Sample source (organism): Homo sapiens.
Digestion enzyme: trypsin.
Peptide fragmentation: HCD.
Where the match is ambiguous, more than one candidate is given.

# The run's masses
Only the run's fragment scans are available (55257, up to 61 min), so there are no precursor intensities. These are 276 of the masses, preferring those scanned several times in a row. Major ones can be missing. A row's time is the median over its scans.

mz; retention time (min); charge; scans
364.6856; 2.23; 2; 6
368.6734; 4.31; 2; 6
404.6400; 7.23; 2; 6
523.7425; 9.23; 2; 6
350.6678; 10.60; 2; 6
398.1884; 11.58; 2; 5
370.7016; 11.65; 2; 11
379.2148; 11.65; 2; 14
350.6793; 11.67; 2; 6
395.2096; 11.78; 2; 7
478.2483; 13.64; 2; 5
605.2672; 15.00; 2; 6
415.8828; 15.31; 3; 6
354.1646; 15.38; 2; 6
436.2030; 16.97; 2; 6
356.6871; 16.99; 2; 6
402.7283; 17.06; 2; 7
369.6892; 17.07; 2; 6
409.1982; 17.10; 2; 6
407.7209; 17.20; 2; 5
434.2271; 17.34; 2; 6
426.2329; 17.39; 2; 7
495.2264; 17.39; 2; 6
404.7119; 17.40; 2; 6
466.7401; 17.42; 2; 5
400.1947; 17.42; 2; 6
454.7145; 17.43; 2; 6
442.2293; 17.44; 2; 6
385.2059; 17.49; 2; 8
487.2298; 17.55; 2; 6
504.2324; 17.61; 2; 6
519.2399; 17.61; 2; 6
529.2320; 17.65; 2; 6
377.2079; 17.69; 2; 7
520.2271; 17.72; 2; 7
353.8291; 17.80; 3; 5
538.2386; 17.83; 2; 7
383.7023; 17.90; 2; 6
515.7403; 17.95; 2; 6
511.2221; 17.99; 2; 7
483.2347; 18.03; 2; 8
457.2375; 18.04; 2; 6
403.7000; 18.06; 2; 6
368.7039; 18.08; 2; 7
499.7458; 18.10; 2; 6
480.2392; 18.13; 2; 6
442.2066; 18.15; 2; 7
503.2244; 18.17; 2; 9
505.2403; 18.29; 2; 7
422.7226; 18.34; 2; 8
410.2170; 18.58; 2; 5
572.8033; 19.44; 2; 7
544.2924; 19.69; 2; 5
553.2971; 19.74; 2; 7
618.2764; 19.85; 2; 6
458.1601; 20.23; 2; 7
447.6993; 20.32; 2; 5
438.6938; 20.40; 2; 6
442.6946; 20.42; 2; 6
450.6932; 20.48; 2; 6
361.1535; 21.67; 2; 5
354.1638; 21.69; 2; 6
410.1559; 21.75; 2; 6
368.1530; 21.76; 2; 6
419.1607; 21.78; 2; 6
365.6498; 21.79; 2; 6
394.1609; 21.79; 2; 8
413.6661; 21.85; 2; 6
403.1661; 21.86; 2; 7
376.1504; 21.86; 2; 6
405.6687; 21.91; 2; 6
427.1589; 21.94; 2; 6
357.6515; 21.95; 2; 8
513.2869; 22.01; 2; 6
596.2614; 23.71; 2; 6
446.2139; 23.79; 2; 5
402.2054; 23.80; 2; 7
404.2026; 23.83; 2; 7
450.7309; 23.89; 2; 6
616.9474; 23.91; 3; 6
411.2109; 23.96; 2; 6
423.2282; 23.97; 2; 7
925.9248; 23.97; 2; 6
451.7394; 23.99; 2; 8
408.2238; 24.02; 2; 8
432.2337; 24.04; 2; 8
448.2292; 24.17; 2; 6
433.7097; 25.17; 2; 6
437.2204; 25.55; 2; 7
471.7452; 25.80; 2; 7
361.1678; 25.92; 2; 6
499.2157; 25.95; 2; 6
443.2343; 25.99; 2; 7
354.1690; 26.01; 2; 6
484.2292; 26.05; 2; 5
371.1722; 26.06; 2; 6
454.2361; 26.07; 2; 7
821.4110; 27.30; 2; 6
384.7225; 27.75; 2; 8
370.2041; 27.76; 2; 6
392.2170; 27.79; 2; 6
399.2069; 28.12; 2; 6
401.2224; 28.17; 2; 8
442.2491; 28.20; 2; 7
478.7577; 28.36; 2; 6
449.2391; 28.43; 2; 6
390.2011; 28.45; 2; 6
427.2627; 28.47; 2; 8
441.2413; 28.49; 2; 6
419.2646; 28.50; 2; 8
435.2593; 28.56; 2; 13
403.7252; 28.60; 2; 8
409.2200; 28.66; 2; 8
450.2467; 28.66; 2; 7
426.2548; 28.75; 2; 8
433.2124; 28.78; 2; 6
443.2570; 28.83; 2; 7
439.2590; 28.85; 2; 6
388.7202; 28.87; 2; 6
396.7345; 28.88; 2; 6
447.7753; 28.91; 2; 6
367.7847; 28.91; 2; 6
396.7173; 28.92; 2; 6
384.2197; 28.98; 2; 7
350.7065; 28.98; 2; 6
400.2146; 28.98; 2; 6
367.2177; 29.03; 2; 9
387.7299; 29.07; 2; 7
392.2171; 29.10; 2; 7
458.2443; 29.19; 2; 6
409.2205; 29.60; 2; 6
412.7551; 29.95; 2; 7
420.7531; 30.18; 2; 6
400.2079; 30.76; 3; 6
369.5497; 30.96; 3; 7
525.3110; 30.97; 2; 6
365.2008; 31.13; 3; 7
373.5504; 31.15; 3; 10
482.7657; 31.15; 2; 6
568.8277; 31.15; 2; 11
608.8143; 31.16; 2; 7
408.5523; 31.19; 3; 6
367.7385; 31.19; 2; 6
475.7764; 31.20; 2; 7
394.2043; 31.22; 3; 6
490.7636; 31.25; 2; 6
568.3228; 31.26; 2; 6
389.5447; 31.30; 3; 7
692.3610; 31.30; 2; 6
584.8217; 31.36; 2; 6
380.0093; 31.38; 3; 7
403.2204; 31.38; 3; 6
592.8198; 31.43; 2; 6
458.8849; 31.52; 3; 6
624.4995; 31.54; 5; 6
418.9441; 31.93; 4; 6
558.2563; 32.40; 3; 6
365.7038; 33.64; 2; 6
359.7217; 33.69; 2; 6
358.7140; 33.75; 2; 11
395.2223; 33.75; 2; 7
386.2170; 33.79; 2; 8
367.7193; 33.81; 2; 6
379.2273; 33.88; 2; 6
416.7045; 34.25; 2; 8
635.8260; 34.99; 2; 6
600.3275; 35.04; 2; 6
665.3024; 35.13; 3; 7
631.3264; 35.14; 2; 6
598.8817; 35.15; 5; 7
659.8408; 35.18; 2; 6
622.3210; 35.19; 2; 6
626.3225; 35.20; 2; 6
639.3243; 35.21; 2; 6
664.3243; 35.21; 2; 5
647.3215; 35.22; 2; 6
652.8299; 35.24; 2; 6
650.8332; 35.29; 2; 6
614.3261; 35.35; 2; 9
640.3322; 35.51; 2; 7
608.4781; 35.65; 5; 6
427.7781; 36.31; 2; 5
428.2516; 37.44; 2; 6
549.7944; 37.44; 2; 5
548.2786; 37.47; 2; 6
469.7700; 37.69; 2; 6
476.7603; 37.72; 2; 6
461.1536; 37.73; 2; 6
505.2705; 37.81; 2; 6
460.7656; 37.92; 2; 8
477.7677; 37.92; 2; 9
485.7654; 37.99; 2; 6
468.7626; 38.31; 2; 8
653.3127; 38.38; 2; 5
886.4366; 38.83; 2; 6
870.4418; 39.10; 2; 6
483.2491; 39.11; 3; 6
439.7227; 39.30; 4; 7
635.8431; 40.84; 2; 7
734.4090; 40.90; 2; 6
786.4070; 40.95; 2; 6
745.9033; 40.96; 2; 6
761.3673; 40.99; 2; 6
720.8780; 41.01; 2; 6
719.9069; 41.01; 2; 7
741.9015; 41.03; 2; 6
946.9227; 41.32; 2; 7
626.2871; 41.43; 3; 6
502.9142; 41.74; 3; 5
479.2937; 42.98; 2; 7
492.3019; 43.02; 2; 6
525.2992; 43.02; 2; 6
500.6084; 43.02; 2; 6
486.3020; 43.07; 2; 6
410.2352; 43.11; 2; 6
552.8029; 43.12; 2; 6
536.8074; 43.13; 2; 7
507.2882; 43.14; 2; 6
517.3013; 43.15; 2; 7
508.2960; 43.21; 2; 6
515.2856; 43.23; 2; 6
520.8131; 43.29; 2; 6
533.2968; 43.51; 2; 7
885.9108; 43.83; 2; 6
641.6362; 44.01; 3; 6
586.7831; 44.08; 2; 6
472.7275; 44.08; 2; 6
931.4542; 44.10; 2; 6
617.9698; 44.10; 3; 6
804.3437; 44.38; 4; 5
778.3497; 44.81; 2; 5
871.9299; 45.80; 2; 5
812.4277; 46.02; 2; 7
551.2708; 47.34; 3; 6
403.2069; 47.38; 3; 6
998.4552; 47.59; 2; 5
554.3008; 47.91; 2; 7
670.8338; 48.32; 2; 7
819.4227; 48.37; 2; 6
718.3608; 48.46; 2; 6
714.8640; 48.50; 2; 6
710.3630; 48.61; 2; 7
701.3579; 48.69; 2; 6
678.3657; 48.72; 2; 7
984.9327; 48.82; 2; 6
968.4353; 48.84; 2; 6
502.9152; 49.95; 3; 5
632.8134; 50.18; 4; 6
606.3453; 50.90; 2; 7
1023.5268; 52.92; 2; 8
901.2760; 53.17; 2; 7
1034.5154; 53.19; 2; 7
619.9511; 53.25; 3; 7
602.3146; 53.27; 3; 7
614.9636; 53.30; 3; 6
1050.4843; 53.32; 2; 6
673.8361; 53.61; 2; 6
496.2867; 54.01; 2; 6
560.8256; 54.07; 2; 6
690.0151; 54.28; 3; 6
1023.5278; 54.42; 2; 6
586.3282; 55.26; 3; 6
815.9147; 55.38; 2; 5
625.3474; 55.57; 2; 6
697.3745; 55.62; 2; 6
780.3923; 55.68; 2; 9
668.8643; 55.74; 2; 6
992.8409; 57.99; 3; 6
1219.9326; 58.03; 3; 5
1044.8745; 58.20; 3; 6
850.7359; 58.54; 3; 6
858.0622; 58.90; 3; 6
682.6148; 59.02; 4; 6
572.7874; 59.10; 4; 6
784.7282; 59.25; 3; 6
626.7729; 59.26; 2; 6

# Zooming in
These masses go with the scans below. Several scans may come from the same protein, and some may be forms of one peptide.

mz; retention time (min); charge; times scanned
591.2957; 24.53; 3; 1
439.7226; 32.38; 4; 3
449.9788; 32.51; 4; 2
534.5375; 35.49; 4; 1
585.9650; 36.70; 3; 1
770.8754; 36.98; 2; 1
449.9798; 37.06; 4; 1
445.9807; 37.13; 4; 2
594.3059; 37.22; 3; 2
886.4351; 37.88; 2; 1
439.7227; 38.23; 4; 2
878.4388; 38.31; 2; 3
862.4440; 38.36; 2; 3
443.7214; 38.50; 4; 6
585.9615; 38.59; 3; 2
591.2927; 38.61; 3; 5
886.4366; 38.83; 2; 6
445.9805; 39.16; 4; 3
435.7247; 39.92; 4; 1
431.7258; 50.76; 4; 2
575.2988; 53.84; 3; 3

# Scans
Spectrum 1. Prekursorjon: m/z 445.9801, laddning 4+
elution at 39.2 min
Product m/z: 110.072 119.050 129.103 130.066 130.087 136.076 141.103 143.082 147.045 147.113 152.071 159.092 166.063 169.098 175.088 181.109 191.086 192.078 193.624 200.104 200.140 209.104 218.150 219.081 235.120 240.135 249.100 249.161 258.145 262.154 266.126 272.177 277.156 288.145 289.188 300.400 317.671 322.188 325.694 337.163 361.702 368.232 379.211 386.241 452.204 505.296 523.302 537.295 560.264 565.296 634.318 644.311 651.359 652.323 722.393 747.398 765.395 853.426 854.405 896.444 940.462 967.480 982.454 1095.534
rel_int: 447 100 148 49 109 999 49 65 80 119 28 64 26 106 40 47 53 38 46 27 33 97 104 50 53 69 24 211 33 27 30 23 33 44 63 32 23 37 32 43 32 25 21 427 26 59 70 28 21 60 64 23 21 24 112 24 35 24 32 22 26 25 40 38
Fragment assignments: y1 at 147.113, y2 at 218.150, y3 at 289.188, y4 at 386.241, y4^2+ at 193.624, y5 at 523.302, y5^2+ at 262.154, y6 at 651.359, y7 at 722.393, y7^2+ at 361.702, y9 at 940.462, b2 at 277.156, y1-H2O at 129.103, y1-NH3 at 130.087, y2-H2O at 200.140, y4-H2O at 368.232, y6-NH3^2+ at 317.671, a2 at 249.161, PA-CO internal at 141.103, AA internal at 143.082, PA internal at 169.098, SM-CO internal at 191.086, AQ internal at 200.104, SM internal at 219.081, HP internal at 235.120, PAA internal at 240.135, AH[Carbamidomethyl] internal at 266.126, AQH internal at 337.163, LAH[Carbamidomethyl] internal at 379.211, AH[Carbamidomethyl]W internal at 452.204, imm. H at 110.072, imm. Y at 136.076, imm. W at 159.092
Top hit: YLAH[Carbamidomethyl]WLSMAQHPAAK, 55%; [Carbamidomethyl]-YLAHWLSMAQHPAAK, 10%; YLAHWLSM[Carbamidomethyl]AQHPAAK, 5%

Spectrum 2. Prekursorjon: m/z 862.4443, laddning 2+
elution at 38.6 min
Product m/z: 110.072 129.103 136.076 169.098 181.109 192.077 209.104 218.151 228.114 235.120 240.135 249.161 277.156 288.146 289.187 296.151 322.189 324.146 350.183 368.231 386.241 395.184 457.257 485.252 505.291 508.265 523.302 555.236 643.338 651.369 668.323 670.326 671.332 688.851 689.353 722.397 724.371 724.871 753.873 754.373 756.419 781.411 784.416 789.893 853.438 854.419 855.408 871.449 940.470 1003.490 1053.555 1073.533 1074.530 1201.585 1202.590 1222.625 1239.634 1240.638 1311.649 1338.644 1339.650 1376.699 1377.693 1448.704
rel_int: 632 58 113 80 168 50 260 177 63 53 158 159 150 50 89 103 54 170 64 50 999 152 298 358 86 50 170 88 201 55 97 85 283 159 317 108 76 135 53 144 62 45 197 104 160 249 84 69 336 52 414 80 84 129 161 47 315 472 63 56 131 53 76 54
Fragment assignments: y2 at 218.151, y3 at 289.187, y4 at 386.241, y5 at 523.302, y7 at 722.397, y8 at 853.438, y9 at 940.470, y10 at 1053.555, y11 at 1239.634, y12 at 1376.699, y12^2+ at 688.851, y13^2+ at 724.371, b2 at 277.156, b4 at 485.252, b5 at 671.332, b6 at 784.416, b7 at 871.449, b9 at 1073.533, b10 at 1201.585, b11 at 1338.644, b13^2+ at 753.873, y1-H2O at 129.103, y4-H2O at 368.231, a2 at 249.161, a4 at 457.257, a5 at 643.338, a6 at 756.419, PA internal at 169.098, AH-CO internal at 181.109, AH internal at 209.104, HP internal at 235.120, PAA internal at 240.135, HW-CO internal at 296.151, LAH internal at 322.189, HW internal at 324.146, AHW internal at 395.184, LAHW internal at 508.265, imm. H at 110.072, imm. Y at 136.076, b9 M+1 at 1074.530, b10 M+1 at 1202.590, y11 M+1 at 1240.638, y12 M+1 at 1377.693
Top hit: YLAHWLSMAQHPAAK, 99%

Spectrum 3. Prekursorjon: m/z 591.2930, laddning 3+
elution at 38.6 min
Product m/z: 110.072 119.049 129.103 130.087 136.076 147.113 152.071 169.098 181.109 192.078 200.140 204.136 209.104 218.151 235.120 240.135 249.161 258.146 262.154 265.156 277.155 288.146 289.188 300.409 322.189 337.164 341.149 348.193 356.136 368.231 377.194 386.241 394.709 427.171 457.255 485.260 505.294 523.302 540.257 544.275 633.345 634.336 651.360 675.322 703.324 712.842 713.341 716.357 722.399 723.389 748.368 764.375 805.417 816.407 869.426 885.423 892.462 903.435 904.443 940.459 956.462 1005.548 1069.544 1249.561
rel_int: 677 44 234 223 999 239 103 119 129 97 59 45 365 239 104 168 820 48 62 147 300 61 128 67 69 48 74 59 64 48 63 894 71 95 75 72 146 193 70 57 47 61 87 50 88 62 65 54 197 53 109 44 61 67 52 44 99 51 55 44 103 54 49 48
Compared with scan 2, the neutral mass is about 47.98 Da heavier. The peaks in common include scan 2's b2, y2, y3, y4, y5 and y7. Moved by the same mass, divided by the ion's charge: scan 2's b10 to 1249.561, y12^2+ to 712.842, y13^2+ to 748.368.
Fragment assignments: y1 at 147.113, y2 at 218.151, y3 at 289.188, y4 at 386.241, y5 at 523.302, y5^2+ at 262.154, y6 at 651.360, y7 at 722.399, y8 at 869.426, y9 at 956.462, y10 at 1069.544, y12^2+ at 712.842, y13^2+ at 748.368, b2 at 277.155, b3 at 348.193, b5 at 703.324, b6 at 816.407, b7 at 903.435, b10 at 1249.561, y1-H2O at 129.103, y1-NH3 at 130.087, y2-H2O at 200.140, y4-H2O at 368.231, y6-NH3 at 634.336, y9-CH4SO at 892.462, y10-CH4SO at 1005.548, y13-CH4SO^2+ at 716.357, b7-H2O at 885.423, a2 at 249.161, PA internal at 169.098, AH-CO internal at 181.109, AH internal at 209.104, HP internal at 235.120, PAA internal at 240.135, LAH internal at 322.189, AQH internal at 337.164, HW[Dioxidation] internal at 356.136, HPAA internal at 377.194, AHW[Dioxidation] internal at 427.171, LAHW[Dioxidation] internal at 540.257, imm. H at 110.072, imm. Y at 136.076, y12^2+ M+1 at 713.341, b7 M+1 at 904.443
Top hit: YLAHW[Dioxidation]LSM[Oxidation]AQHPAAK, 90%

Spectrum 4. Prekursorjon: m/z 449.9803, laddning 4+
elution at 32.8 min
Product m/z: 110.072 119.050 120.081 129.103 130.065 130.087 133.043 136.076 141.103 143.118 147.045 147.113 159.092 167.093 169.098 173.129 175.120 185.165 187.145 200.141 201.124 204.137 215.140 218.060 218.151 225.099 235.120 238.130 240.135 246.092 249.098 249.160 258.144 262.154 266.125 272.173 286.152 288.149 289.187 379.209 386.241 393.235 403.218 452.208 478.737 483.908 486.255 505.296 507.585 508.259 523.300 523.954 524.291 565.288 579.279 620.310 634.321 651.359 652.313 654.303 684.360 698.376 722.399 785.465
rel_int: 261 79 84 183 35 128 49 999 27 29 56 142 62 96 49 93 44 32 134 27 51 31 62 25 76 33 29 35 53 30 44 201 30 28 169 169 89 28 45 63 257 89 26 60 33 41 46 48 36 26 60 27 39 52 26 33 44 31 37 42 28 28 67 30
Fragment assignments: y1 at 147.113, y2 at 218.151, y3 at 289.187, y4 at 386.241, y5 at 523.300, y5^2+ at 262.154, y6 at 651.359, y7 at 722.399, y9^2+ at 478.737, y1-H2O at 129.103, y1-NH3 at 130.087, y2-H2O at 200.141, y2-NH3 at 201.124, PA-CO internal at 141.103, PA internal at 169.098, HP internal at 235.120, QH-CO internal at 238.130, PAA internal at 240.135, QH internal at 266.125, imm. H at 110.072, imm. Y at 136.076, imm. W at 159.092
Top hit: [Carbamidomethyl]-YLAHWLSM[Oxidation]AQHPAAK, 50%; YLAH[Carbamidomethyl]WLSM[Oxidation]AQHPAAK, 20%

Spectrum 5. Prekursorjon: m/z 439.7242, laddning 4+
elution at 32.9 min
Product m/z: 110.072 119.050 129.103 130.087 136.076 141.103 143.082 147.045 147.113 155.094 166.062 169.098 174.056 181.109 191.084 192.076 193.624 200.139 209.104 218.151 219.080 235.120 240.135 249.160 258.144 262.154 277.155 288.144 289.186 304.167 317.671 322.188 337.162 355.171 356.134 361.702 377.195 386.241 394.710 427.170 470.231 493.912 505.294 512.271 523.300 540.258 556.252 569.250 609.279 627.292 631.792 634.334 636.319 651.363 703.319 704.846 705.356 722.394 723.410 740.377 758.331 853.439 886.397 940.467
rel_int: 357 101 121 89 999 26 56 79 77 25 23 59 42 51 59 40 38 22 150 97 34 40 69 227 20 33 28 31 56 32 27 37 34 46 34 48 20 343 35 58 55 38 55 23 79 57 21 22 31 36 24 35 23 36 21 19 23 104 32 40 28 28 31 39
Compared with scan 3, the neutral mass is about 15.99 Da lighter. The peaks in common include scan 3's y1, y2, y3, y4, y5, y5^2+, y6 and y7. Shifted by that mass, divided by the ion's charge: that scan's y8 to 853.439, y9 to 940.467, y12^2+ to 704.846.
Fragment assignments: y1 at 147.113, y2 at 218.151, y3 at 289.186, y4 at 386.241, y4^2+ at 193.624, y5 at 523.300, y5^2+ at 262.154, y6 at 651.363, y7 at 722.394, y7^2+ at 361.702, y8 at 853.439, y9 at 940.467, y11^2+ at 636.319, y12^2+ at 704.846, y12^3+ at 470.231, y13^3+ at 493.912, b2 at 277.155, b5 at 703.319, y1-H2O at 129.103, y1-NH3 at 130.087, y2-H2O at 200.139, y6-NH3 at 634.334, y6-NH3^2+ at 317.671, a2 at 249.160, PA-CO internal at 141.103, AA internal at 143.082, PA internal at 169.098, AH-CO internal at 181.109, SM-CO internal at 191.084, AH internal at 209.104, SM internal at 219.080, HP internal at 235.120, PAA internal at 240.135, LAH internal at 322.188, AQH internal at 337.162, HW[Dioxidation] internal at 356.134, HPAA internal at 377.195, LAHW[Dioxidation] internal at 540.258, HW[Dioxidation]LS internal at 556.252, imm. H at 110.072, imm. Y at 136.076
Top hit: YLAHW[Dioxidation]LSMAQHPAAK, 90%

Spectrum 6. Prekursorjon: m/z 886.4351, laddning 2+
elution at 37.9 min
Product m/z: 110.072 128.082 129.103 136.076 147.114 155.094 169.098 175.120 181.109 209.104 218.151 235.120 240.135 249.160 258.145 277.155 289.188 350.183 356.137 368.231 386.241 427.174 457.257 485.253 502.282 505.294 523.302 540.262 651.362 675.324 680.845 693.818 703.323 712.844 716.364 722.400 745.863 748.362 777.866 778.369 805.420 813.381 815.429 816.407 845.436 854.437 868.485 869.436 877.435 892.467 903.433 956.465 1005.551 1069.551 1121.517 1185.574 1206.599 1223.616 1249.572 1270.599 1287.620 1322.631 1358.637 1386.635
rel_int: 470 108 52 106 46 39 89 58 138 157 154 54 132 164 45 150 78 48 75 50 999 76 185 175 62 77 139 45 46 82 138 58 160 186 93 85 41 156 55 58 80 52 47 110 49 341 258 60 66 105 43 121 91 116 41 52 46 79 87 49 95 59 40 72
The same neutral mass as scan 3, at another charge. The peaks in common include that scan's y5, y6, y7, y8, y9, y10, y12^2+ and y13^2+.
Fragment assignments: y1 at 147.114, y2 at 218.151, y3 at 289.188, y4 at 386.241, y5 at 523.302, y6 at 651.362, y7 at 722.400, y8 at 869.436, y9 at 956.465, y10 at 1069.551, y11 at 1287.620, y12^2+ at 712.844, y13^2+ at 748.362, b2 at 277.155, b4 at 485.253, b5 at 703.323, b6 at 816.407, b7 at 903.433, b9 at 1121.517, b10 at 1249.572, b11 at 1386.635, b11^2+ at 693.818, b13^2+ at 777.866, b14^2+ at 813.381, y1-H2O at 129.103, y4-H2O at 368.231, y9-CH4SO at 892.467, y10-CH4SO at 1005.551, y11-CH4SO at 1223.616, y11-NH3 at 1270.599, y12-CH4SO^2+ at 680.845, y13-CH4SO^2+ at 716.364, b10-CH4SO at 1185.574, b11-CH4SO at 1322.631, a2 at 249.160, a4 at 457.257, a5 at 675.324, a11 at 1358.637, precursor-CH4SO^2+ at 854.437, precursor-H2O^2+ at 877.435, PA internal at 169.098, AH-CO internal at 181.109, AH internal at 209.104, HP internal at 235.120, PAA internal at 240.135, HW[Dioxidation] internal at 356.137, AHW[Dioxidation] internal at 427.174, LAHW[Dioxidation] internal at 540.262, imm. H at 110.072, imm. Y at 136.076, b13^2+ M+1 at 778.369
Top hit: YLAHW[Dioxidation]LSM[Oxidation]AQHPAAK, 90%

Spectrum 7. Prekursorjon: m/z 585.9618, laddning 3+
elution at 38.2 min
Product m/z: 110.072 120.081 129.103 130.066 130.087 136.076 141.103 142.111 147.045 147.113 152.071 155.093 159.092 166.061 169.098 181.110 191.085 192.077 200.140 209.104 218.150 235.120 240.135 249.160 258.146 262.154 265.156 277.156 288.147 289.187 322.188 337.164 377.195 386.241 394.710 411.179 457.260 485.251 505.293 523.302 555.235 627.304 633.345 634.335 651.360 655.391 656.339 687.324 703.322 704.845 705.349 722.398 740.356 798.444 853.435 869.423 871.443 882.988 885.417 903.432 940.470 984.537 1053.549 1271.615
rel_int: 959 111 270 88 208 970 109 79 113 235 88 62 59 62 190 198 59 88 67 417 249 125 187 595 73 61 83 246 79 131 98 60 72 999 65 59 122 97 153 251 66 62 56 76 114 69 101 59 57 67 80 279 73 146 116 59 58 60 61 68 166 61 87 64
Against scan 6, the neutral mass is about 15.99 Da lighter. The peaks in common include scan 6's b7, y1, y2, y3, y4, y5, y6 and y7. Moved by the same mass, divided by the ion's charge: scan 6's y8 to 853.435, y9 to 940.470, y10 to 1053.549, y12^2+ to 704.845.
Fragment assignments: y1 at 147.113, y2 at 218.150, y3 at 289.187, y4 at 386.241, y5 at 523.302, y5^2+ at 262.154, y6 at 651.360, y7 at 722.398, y8 at 853.435, y9 at 940.470, y10 at 1053.549, y12^2+ at 704.845, b2 at 277.156, b5 at 703.322, b7 at 903.432, y1-H2O at 129.103, y1-NH3 at 130.087, y2-H2O at 200.140, y6-NH3 at 634.335, a2 at 249.160, PA-CO internal at 141.103, PA internal at 169.098, HP internal at 235.120, PAA internal at 240.135, AQH internal at 337.164, HPAA internal at 377.195, imm. H at 110.072, imm. Y at 136.076, imm. W at 159.092, y12^2+ M+1 at 705.349
Top hit: YLAH[Oxidation]W[Oxidation]LSMAQHPAAK, 90%

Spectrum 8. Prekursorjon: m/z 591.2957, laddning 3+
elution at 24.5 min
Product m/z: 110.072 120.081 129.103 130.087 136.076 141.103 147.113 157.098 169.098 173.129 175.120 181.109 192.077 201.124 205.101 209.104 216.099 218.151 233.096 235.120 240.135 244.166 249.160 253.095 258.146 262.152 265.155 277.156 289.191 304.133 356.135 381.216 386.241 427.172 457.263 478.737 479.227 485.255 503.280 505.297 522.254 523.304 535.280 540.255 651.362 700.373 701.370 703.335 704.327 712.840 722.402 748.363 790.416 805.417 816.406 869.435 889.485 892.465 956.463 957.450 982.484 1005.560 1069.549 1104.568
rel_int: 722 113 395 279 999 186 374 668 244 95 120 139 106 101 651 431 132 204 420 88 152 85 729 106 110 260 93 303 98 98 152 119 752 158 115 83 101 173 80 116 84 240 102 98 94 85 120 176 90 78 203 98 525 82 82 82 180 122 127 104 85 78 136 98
The same precursor as scan 3, but 14 min earlier. Shared peaks include scan 3's y5^2+, y6, y7, y8, y9, y10, y12^2+ and y13^2+.
Fragment assignments: y1 at 147.113, y2 at 218.151, y3 at 289.191, y4 at 386.241, y5 at 523.304, y5^2+ at 262.152, y6 at 651.362, y7 at 722.402, y8 at 869.435, y9 at 956.463, y9^2+ at 478.737, y10 at 1069.549, y10^2+ at 535.280, y12^2+ at 712.840, y13^2+ at 748.363, b2 at 277.156, b4 at 485.255, b6 at 816.406, y1-H2O at 129.103, y1-NH3 at 130.087, y2-NH3 at 201.124, y9-CH4SO at 892.465, y10-CH4SO^2+ at 503.280, y12-NH3^2+ at 704.327, a2 at 249.160, PA-CO internal at 141.103, PA internal at 169.098, AH-CO internal at 181.109, AH internal at 209.104, HP internal at 235.120, PAA internal at 240.135, HW[Dioxidation] internal at 356.135, AHW[Dioxidation] internal at 427.172, LAHW[Dioxidation] internal at 540.255, imm. H at 110.072, imm. Y at 136.076
Top hit: YLAHW[Dioxidation]LSM[Oxidation]AQHPAAK, 90%

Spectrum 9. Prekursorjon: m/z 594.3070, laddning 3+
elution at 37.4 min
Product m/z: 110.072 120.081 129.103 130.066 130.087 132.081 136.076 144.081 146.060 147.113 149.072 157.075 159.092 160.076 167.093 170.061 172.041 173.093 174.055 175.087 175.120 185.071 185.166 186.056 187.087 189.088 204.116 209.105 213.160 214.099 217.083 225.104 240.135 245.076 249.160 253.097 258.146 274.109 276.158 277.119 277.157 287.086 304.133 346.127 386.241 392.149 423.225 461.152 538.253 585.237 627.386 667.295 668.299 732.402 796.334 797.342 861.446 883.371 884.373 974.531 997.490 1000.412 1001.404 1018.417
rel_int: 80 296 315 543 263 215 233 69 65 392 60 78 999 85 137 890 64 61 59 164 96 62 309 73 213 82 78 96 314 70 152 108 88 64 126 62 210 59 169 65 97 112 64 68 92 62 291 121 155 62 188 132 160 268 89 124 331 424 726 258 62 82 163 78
Fragment assignments: y1 at 147.113, y4 at 386.241, y9 at 997.490, b2 at 277.157, y1-H2O at 129.103, y1-NH3 at 130.087, a2 at 249.160, imm. H at 110.072, imm. Y at 136.076, imm. W at 159.092
Top hit: YLAHWLSM[Carbamidomethyl]AQHPAAK, 25%; YLAHWLSMAQH[Carbamidomethyl]PAAK, 10%

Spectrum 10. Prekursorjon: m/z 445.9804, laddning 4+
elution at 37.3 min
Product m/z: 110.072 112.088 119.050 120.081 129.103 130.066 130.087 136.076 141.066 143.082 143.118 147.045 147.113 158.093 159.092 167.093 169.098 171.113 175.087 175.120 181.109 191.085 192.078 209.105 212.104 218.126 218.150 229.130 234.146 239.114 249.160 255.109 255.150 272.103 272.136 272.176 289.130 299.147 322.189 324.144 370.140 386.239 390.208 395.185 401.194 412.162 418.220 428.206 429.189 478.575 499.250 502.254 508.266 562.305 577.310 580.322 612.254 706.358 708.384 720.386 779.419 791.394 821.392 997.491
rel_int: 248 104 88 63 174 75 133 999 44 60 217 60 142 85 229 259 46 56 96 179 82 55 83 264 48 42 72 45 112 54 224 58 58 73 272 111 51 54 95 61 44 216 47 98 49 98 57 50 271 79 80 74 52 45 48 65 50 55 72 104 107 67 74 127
Against scan 2, the neutral mass is about 57.02 Da heavier. Shared peaks include scan 2's y2 and y4. Moved by the same mass: scan 2's y5 to 580.322, y7 to 779.419, y9 to 997.491.
Fragment assignments: y1 at 147.113, y2 at 218.150, y4 at 386.239, y5 at 580.322, y6 at 708.384, y7 at 779.419, y7^2+ at 390.208, y9 at 997.491, y9^2+ at 499.250, y12^3+ at 478.575, y13^3+ at 502.254, y1-H2O at 129.103, y1-NH3 at 130.087, a2 at 249.160, LAH internal at 322.189, AHW internal at 395.185, LAHW internal at 508.266, imm. H at 110.072, imm. Y at 136.076, imm. W at 159.092
Top hit: YLAHWLSMAQH[Carbamidomethyl]PAAK, 90%

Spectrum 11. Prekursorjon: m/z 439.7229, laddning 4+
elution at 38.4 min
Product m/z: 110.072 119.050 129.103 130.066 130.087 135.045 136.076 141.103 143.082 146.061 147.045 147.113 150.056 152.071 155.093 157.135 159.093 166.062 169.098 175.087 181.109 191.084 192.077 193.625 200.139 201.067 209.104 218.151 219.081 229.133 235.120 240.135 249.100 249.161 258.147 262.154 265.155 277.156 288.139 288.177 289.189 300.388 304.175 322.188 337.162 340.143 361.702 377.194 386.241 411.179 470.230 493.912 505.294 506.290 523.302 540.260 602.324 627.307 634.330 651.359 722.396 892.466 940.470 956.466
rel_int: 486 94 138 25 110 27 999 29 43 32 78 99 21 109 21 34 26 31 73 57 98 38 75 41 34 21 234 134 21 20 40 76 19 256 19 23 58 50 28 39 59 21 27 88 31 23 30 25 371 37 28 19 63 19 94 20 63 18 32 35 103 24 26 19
Fragment assignments: y1 at 147.113, y2 at 218.151, y3 at 289.189, y4 at 386.241, y4^2+ at 193.625, y5 at 523.302, y5^2+ at 262.154, y6 at 651.359, y7 at 722.396, y7^2+ at 361.702, y9 at 956.466, y12^3+ at 470.230, y13^3+ at 493.912, b2 at 277.156, y1-H2O at 129.103, y1-NH3 at 130.087, y2-H2O at 200.139, y6-NH3 at 634.330, y9-CH4SO at 892.466, y11-H2O^2+ at 627.307, a2 at 249.161, PA-CO internal at 141.103, AA internal at 143.082, PA internal at 169.098, AH-CO internal at 181.109, M[Oxidation]A-CO internal at 191.084, AH internal at 209.104, M[Oxidation]A internal at 219.081, HP internal at 235.120, PAA internal at 240.135, LAH internal at 322.188, AQH internal at 337.162, HW[Oxidation] internal at 340.143, HPAA internal at 377.194, AHW[Oxidation] internal at 411.179, HW[Oxidation]LS internal at 540.260, imm. H at 110.072, imm. Y at 136.076, imm. W at 159.093
Top hit: YLAHW[Oxidation]LSM[Oxidation]AQHPAAK, 40%; YLAH[Oxidation]WLSM[Oxidation]AQHPAAK, 20%; YLAH[Oxidation]W[Oxidation]LSMAQHPAAK, 10%

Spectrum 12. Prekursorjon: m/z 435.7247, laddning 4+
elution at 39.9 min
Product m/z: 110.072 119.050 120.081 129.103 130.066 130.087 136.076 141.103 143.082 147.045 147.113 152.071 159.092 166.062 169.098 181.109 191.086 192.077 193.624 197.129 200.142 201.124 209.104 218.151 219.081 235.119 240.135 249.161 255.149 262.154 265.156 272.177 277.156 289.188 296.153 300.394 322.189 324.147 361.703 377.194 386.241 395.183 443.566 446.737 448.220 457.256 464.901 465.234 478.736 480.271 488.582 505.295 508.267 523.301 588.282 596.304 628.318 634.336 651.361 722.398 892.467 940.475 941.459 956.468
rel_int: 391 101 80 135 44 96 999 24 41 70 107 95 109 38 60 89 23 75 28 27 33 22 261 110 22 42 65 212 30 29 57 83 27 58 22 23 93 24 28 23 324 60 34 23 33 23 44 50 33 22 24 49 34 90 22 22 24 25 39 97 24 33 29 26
Against scan 7, this peptide measures about 15.99 Da lighter. Recurring here: scan 7's y1, y2, y3, y4, y5, y5^2+, y6 and y7.
Fragment assignments: y1 at 147.113, y2 at 218.151, y3 at 289.188, y4 at 386.241, y4^2+ at 193.624, y5 at 523.301, y5^2+ at 262.154, y6 at 651.361, y7 at 722.398, y7^2+ at 361.703, y9 at 956.468, y9^2+ at 478.736, y11^2+ at 628.318, y12^3+ at 464.901, y13^3+ at 488.582, b2 at 277.156, y1-H2O at 129.103, y1-NH3 at 130.087, y2-H2O at 200.142, y2-NH3 at 201.124, y6-NH3 at 634.336, y9-CH4SO at 892.467, y9-CH4SO^2+ at 446.737, a2 at 249.161, PA-CO internal at 141.103, AA internal at 143.082, PA internal at 169.098, AH-CO internal at 181.109, M[Oxidation]A-CO internal at 191.086, AH internal at 209.104, M[Oxidation]A internal at 219.081, HP internal at 235.119, PAA internal at 240.135, HW-CO internal at 296.153, LAH internal at 322.189, HW internal at 324.147, HPAA internal at 377.194, AHW internal at 395.183, LAHW internal at 508.267, imm. H at 110.072, imm. Y at 136.076, imm. W at 159.092, y12^3+ M+1 at 465.234
Top hit: YLAHWLSM[Oxidation]AQHPAAK, 99%

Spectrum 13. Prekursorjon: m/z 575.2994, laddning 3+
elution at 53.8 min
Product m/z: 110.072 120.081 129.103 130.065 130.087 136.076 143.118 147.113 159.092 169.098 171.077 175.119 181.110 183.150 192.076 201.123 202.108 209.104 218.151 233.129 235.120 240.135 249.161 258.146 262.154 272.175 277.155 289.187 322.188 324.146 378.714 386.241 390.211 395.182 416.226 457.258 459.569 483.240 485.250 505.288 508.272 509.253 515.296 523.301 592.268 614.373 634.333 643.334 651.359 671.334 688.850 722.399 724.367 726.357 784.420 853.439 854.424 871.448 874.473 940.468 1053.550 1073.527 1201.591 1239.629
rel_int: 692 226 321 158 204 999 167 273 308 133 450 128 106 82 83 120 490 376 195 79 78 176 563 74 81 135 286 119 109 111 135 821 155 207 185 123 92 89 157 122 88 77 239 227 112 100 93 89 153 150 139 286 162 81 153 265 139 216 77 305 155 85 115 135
Same neutral mass as scan 2, at another charge, but 15 min later. Recurring here: scan 2's y5, y7, y8, y9, y10, y11, y12^2+ and y13^2+.
Fragment assignments: y1 at 147.113, y2 at 218.151, y3 at 289.187, y4 at 386.241, y5 at 523.301, y5^2+ at 262.154, y6 at 651.359, y7 at 722.399, y8 at 853.439, y9 at 940.468, y10 at 1053.550, y11 at 1239.629, y12^2+ at 688.850, y12^3+ at 459.569, y13^2+ at 724.367, b2 at 277.155, b4 at 485.250, b5 at 671.334, b6 at 784.420, b7 at 871.448, b9 at 1073.527, b10 at 1201.591, y1-H2O at 129.103, y1-NH3 at 130.087, y2-NH3 at 201.123, y6-NH3 at 634.333, a2 at 249.161, a4 at 457.258, a5 at 643.334, PA internal at 169.098, AH-CO internal at 181.110, AH internal at 209.104, HP internal at 235.120, PAA internal at 240.135, LAH internal at 322.188, HW internal at 324.146, AHW internal at 395.182, LAHW internal at 508.272, imm. H at 110.072, imm. Y at 136.076, imm. W at 159.092
Top hit: YLAHWLSMAQHPAAK, 99%

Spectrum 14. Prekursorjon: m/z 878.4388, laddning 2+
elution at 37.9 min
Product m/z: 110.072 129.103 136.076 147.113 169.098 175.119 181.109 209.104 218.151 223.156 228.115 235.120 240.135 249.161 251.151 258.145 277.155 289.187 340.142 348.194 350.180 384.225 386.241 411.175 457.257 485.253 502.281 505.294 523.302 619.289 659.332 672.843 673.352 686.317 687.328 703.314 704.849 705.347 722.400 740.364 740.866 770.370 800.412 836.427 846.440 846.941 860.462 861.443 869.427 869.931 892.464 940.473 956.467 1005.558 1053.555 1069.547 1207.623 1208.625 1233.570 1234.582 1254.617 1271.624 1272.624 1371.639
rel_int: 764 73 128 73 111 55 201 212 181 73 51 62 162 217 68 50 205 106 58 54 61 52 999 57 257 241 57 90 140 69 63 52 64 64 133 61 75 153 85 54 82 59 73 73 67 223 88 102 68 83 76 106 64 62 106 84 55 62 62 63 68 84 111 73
The same neutral mass as scan 7, in a different charge state and at about the same time. A modification may sit on another residue here, which would move the fragments between the two sites. Shared peaks include that scan's b2, y1, y2, y3, y4, y5, y7 and y12^2+.
Fragment assignments: y1 at 147.113, y2 at 218.151, y3 at 289.187, y4 at 386.241, y5 at 523.302, y7 at 722.400, y8 at 869.427, y9 at 956.467, y10 at 1069.547, y11 at 1271.624, y12^2+ at 704.849, y13^2+ at 740.364, b2 at 277.155, b3 at 348.194, b4 at 485.253, b5 at 687.328, b6 at 800.412, b10 at 1233.570, y1-H2O at 129.103, y9-CH4SO at 892.464, y11-CH4SO at 1207.623, y12-CH4SO^2+ at 672.843, a2 at 249.161, a4 at 457.257, a5 at 659.332, precursor-CH4SO^2+ at 846.440, precursor-NH3^2+ at 869.931, PA internal at 169.098, AH-CO internal at 181.109, AH internal at 209.104, HP internal at 235.120, PAA internal at 240.135, HW[Oxidation] internal at 340.142, imm. H at 110.072, imm. Y at 136.076, y13^2+ M+1 at 740.866, y11-CH4SO M+1 at 1208.625, b10 M+1 at 1234.582, y11 M+1 at 1272.624
Top hit: YLAHW[Oxidation]LSM[Oxidation]AQHPAAK, 90%

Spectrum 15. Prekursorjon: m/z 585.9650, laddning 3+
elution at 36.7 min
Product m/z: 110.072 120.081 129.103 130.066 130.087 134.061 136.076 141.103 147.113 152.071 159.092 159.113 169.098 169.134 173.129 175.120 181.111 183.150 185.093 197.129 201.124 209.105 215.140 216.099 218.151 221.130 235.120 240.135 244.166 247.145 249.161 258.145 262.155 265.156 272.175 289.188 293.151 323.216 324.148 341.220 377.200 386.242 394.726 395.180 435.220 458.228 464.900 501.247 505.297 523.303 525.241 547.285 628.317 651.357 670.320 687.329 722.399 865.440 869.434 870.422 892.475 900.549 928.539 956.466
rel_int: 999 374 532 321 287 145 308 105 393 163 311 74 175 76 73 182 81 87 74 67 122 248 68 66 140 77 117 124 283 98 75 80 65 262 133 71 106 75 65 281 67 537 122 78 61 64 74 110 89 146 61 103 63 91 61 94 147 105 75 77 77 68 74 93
Fragment assignments: y1 at 147.113, y2 at 218.151, y3 at 289.188, y4 at 386.242, y5 at 523.303, y5^2+ at 262.155, y6 at 651.357, y7 at 722.399, y8 at 869.434, y8^2+ at 435.220, y9 at 956.466, y11^2+ at 628.317, b4 at 501.247, b5 at 687.329, y1-H2O at 129.103, y1-NH3 at 130.087, y2-NH3 at 201.124, a2 at 249.161, PA-CO internal at 141.103, PA internal at 169.098, HP internal at 235.120, PAA internal at 240.135, imm. H at 110.072, imm. Y at 136.076, imm. W at 159.092
Top hit: YLAH[Oxidation]WLSM[Oxidation]AQHPAAK, 45%

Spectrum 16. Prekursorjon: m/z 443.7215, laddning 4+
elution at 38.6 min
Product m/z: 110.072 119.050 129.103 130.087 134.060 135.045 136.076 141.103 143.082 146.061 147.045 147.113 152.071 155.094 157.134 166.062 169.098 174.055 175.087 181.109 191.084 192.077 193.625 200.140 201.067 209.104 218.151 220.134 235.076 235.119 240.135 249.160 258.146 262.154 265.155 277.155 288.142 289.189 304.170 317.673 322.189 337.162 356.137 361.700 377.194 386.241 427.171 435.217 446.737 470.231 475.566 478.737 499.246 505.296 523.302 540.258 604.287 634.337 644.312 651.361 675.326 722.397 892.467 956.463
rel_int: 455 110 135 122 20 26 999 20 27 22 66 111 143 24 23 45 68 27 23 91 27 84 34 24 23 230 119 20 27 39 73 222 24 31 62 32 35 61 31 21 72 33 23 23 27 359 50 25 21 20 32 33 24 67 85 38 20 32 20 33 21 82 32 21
Same neutral mass as scan 3, in a different charge state and at about the same time. The peaks in common include that scan's y2, y3, y4, y5, y5^2+, y6, y7 and y9.
Fragment assignments: y1 at 147.113, y2 at 218.151, y3 at 289.189, y4 at 386.241, y4^2+ at 193.625, y5 at 523.302, y5^2+ at 262.154, y6 at 651.361, y7 at 722.397, y7^2+ at 361.700, y8^2+ at 435.217, y9 at 956.463, y9^2+ at 478.737, y11^2+ at 644.312, y12^3+ at 475.566, y13^3+ at 499.246, b2 at 277.155, y1-H2O at 129.103, y1-NH3 at 130.087, y2-H2O at 200.140, y6-NH3 at 634.337, y6-NH3^2+ at 317.673, y9-CH4SO at 892.467, y9-CH4SO^2+ at 446.737, a2 at 249.160, PA-CO internal at 141.103, AA internal at 143.082, PA internal at 169.098, AH-CO internal at 181.109, AH internal at 209.104, SM[Oxidation] internal at 235.076, HP internal at 235.119, PAA internal at 240.135, LAH internal at 322.189, AQH internal at 337.162, HW[Dioxidation] internal at 356.137, HPAA internal at 377.194, AHW[Dioxidation] internal at 427.171, LAHW[Dioxidation] internal at 540.258, imm. H at 110.072, imm. Y at 136.076
Top hit: YLAHW[Dioxidation]LSM[Oxidation]AQHPAAK, 85%

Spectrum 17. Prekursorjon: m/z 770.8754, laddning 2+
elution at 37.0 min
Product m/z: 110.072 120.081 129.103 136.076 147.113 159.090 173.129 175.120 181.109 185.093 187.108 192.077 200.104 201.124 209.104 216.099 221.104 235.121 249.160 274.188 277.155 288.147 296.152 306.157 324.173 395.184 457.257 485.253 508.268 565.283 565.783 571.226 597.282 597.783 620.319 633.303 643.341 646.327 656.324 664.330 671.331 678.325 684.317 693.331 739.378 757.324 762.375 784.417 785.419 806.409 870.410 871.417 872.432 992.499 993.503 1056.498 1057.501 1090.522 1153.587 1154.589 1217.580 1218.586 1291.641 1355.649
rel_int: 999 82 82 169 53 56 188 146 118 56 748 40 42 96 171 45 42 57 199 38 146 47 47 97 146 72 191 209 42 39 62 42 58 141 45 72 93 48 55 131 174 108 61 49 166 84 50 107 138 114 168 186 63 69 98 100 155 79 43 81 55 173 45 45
Relative to scan 14, this peptide measures about 215.13 Da lighter. The peaks in common include scan 14's b2 and b4. Shifted by that mass, divided by the ion's charge: scan 14's y11 to 1056.498 (y9 here), y12^2+ to 597.282 (y10^2+ here).
Fragment assignments: y2 at 187.108, y8 at 870.410, y9 at 1056.498, y10^2+ at 597.282, b2 at 277.155, b4 at 485.253, b5 at 671.331, b6 at 784.417, b10 at 1217.580, y3-H2O at 306.157, y7-CH4SO at 693.331, y9-CH4SO at 992.499, y10-CH4SO^2+ at 565.283, b10-CH4SO at 1153.587, a2 at 249.160, a4 at 457.257, a5 at 643.341, LS-CO internal at 173.129, AH-CO internal at 181.109, AQ internal at 200.104, LS internal at 201.124, AH internal at 209.104, HP internal at 235.121, AHW internal at 395.184, LAHW internal at 508.268, imm. H at 110.072, imm. Y at 136.076, imm. W at 159.090, y8 M+1 at 871.417
Top hit: YLAHWLSM[Oxidation]AQHPA, 99%

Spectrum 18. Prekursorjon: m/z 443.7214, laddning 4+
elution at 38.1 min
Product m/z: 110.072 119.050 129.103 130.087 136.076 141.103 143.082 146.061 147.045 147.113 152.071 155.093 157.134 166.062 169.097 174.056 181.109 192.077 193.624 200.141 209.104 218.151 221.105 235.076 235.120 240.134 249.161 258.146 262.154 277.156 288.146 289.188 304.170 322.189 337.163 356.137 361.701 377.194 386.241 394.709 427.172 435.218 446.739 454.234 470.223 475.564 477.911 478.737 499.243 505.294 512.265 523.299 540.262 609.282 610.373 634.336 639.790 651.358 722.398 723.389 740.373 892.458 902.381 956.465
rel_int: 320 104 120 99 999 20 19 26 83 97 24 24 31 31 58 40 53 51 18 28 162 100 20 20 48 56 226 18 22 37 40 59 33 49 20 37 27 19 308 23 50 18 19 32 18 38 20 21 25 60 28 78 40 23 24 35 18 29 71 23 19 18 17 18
Same precursor as scan 16. Shared peaks include scan 16's y6, y7, y7^2+, y8^2+, y9, y9^2+, y12^3+ and y13^3+.
Fragment assignments: y1 at 147.113, y2 at 218.151, y3 at 289.188, y4 at 386.241, y4^2+ at 193.624, y5 at 523.299, y5^2+ at 262.154, y6 at 651.358, y7 at 722.398, y7^2+ at 361.701, y8^2+ at 435.218, y9 at 956.465, y9^2+ at 478.737, y12^3+ at 475.564, y13^3+ at 499.243, b2 at 277.156, y1-H2O at 129.103, y1-NH3 at 130.087, y2-H2O at 200.141, y6-NH3 at 634.336, y9-CH4SO^2+ at 446.739, y9-NH3^2+ at 470.223, a2 at 249.161, PA-CO internal at 141.103, AA internal at 143.082, PA internal at 169.097, AH-CO internal at 181.109, AH internal at 209.104, SM[Oxidation] internal at 235.076, HP internal at 235.120, PAA internal at 240.134, LAH internal at 322.189, AQH internal at 337.163, HW[Dioxidation] internal at 356.137, HPAA internal at 377.194, AHW[Dioxidation] internal at 427.172, LAHW[Dioxidation] internal at 540.262, imm. H at 110.072, imm. Y at 136.076
Top hit: YLAHW[Dioxidation]LSM[Oxidation]AQHPAAK, 85%

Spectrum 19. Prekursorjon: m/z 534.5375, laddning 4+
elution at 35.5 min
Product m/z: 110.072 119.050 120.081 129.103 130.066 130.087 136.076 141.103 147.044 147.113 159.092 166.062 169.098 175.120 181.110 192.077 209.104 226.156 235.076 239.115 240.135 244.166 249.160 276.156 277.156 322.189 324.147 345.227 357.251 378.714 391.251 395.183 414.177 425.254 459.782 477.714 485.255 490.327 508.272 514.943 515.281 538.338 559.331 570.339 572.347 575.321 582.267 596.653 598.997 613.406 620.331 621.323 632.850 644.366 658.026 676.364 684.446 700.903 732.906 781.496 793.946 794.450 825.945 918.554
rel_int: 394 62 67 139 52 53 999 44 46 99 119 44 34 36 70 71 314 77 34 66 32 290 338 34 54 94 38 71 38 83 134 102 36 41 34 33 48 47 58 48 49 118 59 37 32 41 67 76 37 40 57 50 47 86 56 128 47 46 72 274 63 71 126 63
Against scan 14, the neutral mass is about 379.26 Da heavier. The peaks in common include scan 14's b2, b4 and y1.
Fragment assignments: y1 at 147.113, y2 at 244.166, y3 at 357.251, y5 at 613.406, y6 at 684.446, y7 at 781.496, y7^2+ at 391.251, y8 at 918.554, y8^2+ at 459.782, y10^2+ at 559.331, y11^2+ at 632.850, y12^2+ at 676.364, y13^2+ at 732.906, y14^2+ at 825.945, y15^3+ at 596.653, y16^3+ at 620.331, y17^3+ at 658.026, b2 at 277.156, b4 at 485.255, y1-H2O at 129.103, y1-NH3 at 130.087, y2-H2O at 226.156, y12-CH4SO^2+ at 644.366, y13-CH4SO^2+ at 700.903, y14-CH4SO^2+ at 793.946, a2 at 249.160, PA-CO internal at 141.103, PA internal at 169.098, AH-CO internal at 181.110, AH internal at 209.104, SM[Oxidation] internal at 235.076, PAA internal at 240.135, LAH internal at 322.189, HW internal at 324.147, AHW internal at 395.183, PAAK[Carbamidomethyl] internal at 425.254, LAHW internal at 508.272, PAAK[Carbamidomethyl]L internal at 538.338, imm. H at 110.072, imm. Y at 136.076, imm. W at 159.092, y14-CH4SO^2+ M+1 at 794.450
Top hit: YLAHWLSM[Oxidation]AQHPAAK[Carbamidomethyl]LPK, 75%

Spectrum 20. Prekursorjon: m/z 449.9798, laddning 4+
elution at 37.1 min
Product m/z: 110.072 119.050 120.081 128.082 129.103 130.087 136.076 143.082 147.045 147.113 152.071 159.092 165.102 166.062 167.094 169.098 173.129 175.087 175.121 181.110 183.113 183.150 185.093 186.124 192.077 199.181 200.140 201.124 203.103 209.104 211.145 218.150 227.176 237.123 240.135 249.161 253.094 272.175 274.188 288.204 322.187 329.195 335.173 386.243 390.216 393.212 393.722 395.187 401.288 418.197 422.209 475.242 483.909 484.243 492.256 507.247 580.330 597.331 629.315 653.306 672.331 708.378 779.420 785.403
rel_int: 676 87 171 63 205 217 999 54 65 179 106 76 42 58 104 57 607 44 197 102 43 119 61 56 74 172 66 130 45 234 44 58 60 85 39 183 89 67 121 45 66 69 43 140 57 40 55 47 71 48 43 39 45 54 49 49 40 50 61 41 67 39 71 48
Against scan 7, the neutral mass is about 41.03 Da heavier. Shared peaks include scan 7's y1, y2 and y4.
Fragment assignments: y1 at 147.113, y2 at 218.150, y4 at 386.243, y5 at 580.330, y6 at 708.378, y7 at 779.420, y7^2+ at 390.216, y9^2+ at 507.247, y12^3+ at 483.909, y1-H2O at 129.103, y1-NH3 at 130.087, y2-H2O at 200.140, y2-NH3 at 201.124, a2 at 249.161, AA internal at 143.082, PA internal at 169.098, AH-CO internal at 181.110, AH internal at 209.104, PAA internal at 240.135, LAH internal at 322.187, AHW internal at 395.187, imm. H at 110.072, imm. Y at 136.076, imm. W at 159.092, y12^3+ M+1 at 484.243
Top hit: YLAHWLSM[Oxidation]AQH[Carbamidomethyl]PAAK, 85%

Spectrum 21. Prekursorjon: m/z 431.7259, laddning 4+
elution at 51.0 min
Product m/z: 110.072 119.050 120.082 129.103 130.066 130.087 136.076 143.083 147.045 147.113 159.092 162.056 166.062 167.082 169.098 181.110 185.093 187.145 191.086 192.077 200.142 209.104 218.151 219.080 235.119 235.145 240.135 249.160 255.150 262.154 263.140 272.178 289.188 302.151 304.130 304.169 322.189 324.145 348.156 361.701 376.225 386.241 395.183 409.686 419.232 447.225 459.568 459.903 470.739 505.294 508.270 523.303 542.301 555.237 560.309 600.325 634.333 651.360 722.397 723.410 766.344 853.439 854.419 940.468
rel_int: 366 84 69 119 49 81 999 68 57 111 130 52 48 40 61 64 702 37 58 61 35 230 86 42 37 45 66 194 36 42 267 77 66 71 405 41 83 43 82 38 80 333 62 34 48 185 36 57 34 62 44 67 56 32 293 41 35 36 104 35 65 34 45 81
The same neutral mass as scan 2, at another charge, but 12 min later. Shared peaks include scan 2's y2, y3, y4, y5, y7, y8 and y9.
Fragment assignments: y1 at 147.113, y2 at 218.151, y3 at 289.188, y4 at 386.241, y5 at 523.303, y5^2+ at 262.154, y6 at 651.360, y7 at 722.397, y7^2+ at 361.701, y8 at 853.439, y9 at 940.468, y9^2+ at 470.739, y12^3+ at 459.568, y1-H2O at 129.103, y1-NH3 at 130.087, y2-H2O at 200.142, y6-NH3 at 634.333, a2 at 249.160, AA internal at 143.083, PA internal at 169.098, AH-CO internal at 181.110, SM-CO internal at 191.086, AH internal at 209.104, SM internal at 219.080, HP internal at 235.119, PAA internal at 240.135, LAH internal at 322.189, HW internal at 324.145, AHW internal at 395.183, LAHW internal at 508.270, imm. H at 110.072, imm. Y at 136.076, imm. W at 159.092, y12^3+ M+1 at 459.903
Top hit: YLAHWLSMAQHPAAK, 99%

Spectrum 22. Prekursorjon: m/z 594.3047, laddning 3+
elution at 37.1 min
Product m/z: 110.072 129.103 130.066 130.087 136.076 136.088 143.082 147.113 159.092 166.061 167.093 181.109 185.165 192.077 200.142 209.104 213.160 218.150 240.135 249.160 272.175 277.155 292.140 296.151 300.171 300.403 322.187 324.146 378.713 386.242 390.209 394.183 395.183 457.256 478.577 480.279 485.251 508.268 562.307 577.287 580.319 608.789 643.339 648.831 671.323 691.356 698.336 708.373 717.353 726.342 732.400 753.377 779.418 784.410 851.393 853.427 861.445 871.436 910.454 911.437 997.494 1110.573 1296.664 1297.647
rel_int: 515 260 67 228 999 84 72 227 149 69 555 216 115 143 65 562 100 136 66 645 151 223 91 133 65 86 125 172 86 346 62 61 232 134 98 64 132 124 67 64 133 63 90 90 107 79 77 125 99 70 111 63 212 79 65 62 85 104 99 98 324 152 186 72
The same neutral mass as scan 10, in a different charge state and at about the same time. Shared peaks include that scan's y2, y4, y5, y6, y7, y7^2+, y9 and y12^3+.
Fragment assignments: y1 at 147.113, y2 at 218.150, y4 at 386.242, y5 at 580.319, y6 at 708.373, y7 at 779.418, y7^2+ at 390.209, y8 at 910.454, y9 at 997.494, y10 at 1110.573, y11 at 1296.664, y11^2+ at 648.831, y12^2+ at 717.353, y12^3+ at 478.577, b2 at 277.155, b4 at 485.251, b5 at 671.323, b6 at 784.410, b7 at 871.436, b11^2+ at 698.336, y1-H2O at 129.103, y1-NH3 at 130.087, y6-NH3 at 691.356, b7-H2O at 853.427, a2 at 249.160, a4 at 457.256, a5 at 643.339, AA internal at 143.082, AH-CO internal at 181.109, AH internal at 209.104, PAA internal at 240.135, WL-CO internal at 272.175, H[Carbamidomethyl]P internal at 292.140, HW-CO internal at 296.151, WL internal at 300.171, LAH internal at 322.187, HW internal at 324.146, AQH[Carbamidomethyl] internal at 394.183, AHW internal at 395.183, LAHW internal at 508.268, imm. H at 110.072, imm. Y at 136.076, imm. W at 159.092
Top hit: YLAHWLSMAQH[Carbamidomethyl]PAAK, 90%

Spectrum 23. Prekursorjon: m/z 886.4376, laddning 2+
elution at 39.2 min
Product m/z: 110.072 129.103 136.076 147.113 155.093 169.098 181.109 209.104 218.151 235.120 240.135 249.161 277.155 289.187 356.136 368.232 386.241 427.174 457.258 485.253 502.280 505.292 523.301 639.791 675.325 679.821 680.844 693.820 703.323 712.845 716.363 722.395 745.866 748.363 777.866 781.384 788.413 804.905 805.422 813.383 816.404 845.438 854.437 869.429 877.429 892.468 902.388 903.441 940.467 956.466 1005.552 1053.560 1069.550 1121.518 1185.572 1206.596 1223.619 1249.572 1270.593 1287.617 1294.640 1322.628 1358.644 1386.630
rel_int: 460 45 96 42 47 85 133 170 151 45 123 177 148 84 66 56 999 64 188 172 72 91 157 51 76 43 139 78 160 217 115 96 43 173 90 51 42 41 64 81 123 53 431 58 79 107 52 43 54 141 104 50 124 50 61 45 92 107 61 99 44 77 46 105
The same neutral mass as scan 3, in a different charge state. Recurring here: that scan's y4, y5, y7, y8, y9, y10, y12^2+ and y13^2+.
Fragment assignments: y1 at 147.113, y2 at 218.151, y3 at 289.187, y4 at 386.241, y5 at 523.301, y7 at 722.395, y8 at 869.429, y9 at 956.466, y10 at 1069.550, y11 at 1287.617, y12^2+ at 712.845, y13^2+ at 748.363, y14^2+ at 804.905, b2 at 277.155, b4 at 485.253, b5 at 703.323, b6 at 816.404, b7 at 903.441, b9 at 1121.518, b10 at 1249.572, b11 at 1386.630, b11^2+ at 693.820, b13^2+ at 777.866, b14^2+ at 813.383, y1-H2O at 129.103, y4-H2O at 368.232, y9-CH4SO at 892.468, y10-CH4SO at 1005.552, y11-CH4SO at 1223.619, y11-NH3 at 1270.593, y12-CH4SO^2+ at 680.844, y13-CH4SO^2+ at 716.363, b10-CH4SO at 1185.572, b11-CH4SO at 1322.628, a2 at 249.161, a4 at 457.258, a5 at 675.325, a6 at 788.413, a11 at 1358.644, precursor-CH4SO^2+ at 854.437, precursor-H2O^2+ at 877.429, PA internal at 169.098, AH-CO internal at 181.109, AH internal at 209.104, HP internal at 235.120, PAA internal at 240.135, HW[Dioxidation] internal at 356.136, AHW[Dioxidation] internal at 427.174, imm. H at 110.072, imm. Y at 136.076
Top hit: YLAHW[Dioxidation]LSM[Oxidation]AQHPAAK, 90%

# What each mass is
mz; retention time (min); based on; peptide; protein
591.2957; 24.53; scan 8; YLAHW[Dioxidation]LSM[Oxidation]AQHPAAK; PCK1
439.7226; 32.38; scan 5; YLAHW[Dioxidation]LSMAQHPAAK; PCK1
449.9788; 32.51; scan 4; [Carbamidomethyl]-YLAHWLSM[Oxidation]AQHPAAK (only a guess); PCK1, if the peptide is right
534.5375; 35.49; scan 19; YLAHWLSM[Oxidation]AQHPAAK[Carbamidomethyl]LPK (uncertain); PCK1, if the peptide is right
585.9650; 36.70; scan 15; YLAH[Oxidation]WLSM[Oxidation]AQHPAAK (only a guess); PCK1, if the peptide is right
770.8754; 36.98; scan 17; YLAHWLSM[Oxidation]AQHPA; PCK1
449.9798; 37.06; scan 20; YLAHWLSM[Oxidation]AQH[Carbamidomethyl]PAAK; PCK1
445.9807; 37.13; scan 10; YLAHWLSMAQH[Carbamidomethyl]PAAK; PCK1
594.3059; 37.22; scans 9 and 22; YLAHWLSMAQH[Carbamidomethyl]PAAK; PCK1
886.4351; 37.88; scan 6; YLAHW[Dioxidation]LSM[Oxidation]AQHPAAK; PCK1
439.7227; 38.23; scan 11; YLAHW[Oxidation]LSM[Oxidation]AQHPAAK (only a guess); PCK1, if the peptide is right
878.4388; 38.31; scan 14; YLAHW[Oxidation]LSM[Oxidation]AQHPAAK; PCK1
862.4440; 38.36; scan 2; YLAHWLSMAQHPAAK; PCK1
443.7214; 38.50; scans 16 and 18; YLAHW[Dioxidation]LSM[Oxidation]AQHPAAK; PCK1
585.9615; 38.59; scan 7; YLAH[Oxidation]W[Oxidation]LSMAQHPAAK; PCK1
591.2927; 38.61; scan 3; YLAHW[Dioxidation]LSM[Oxidation]AQHPAAK; PCK1
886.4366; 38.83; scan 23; YLAHW[Dioxidation]LSM[Oxidation]AQHPAAK; PCK1
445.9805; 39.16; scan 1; YLAH[Carbamidomethyl]WLSMAQHPAAK (uncertain); PCK1, if the peptide is right
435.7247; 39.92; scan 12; YLAHWLSM[Oxidation]AQHPAAK; PCK1
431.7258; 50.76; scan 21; YLAHWLSMAQHPAAK; PCK1
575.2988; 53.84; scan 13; YLAHWLSMAQHPAAK; PCK1

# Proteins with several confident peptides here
- Scans 2, 3, 5, 6, 7, 8, 10, 12, 13, 14, 16, 17, 18, 20, 21, 22 and 23: 2 peptides of Phosphoenolpyruvate carboxykinase, cytosolic [GTP] (PCK1, P35558). These scans cover residues 493-507 of its 622 residues. Scans 1, 4, 9, 11, 15 and 19 may belong here too.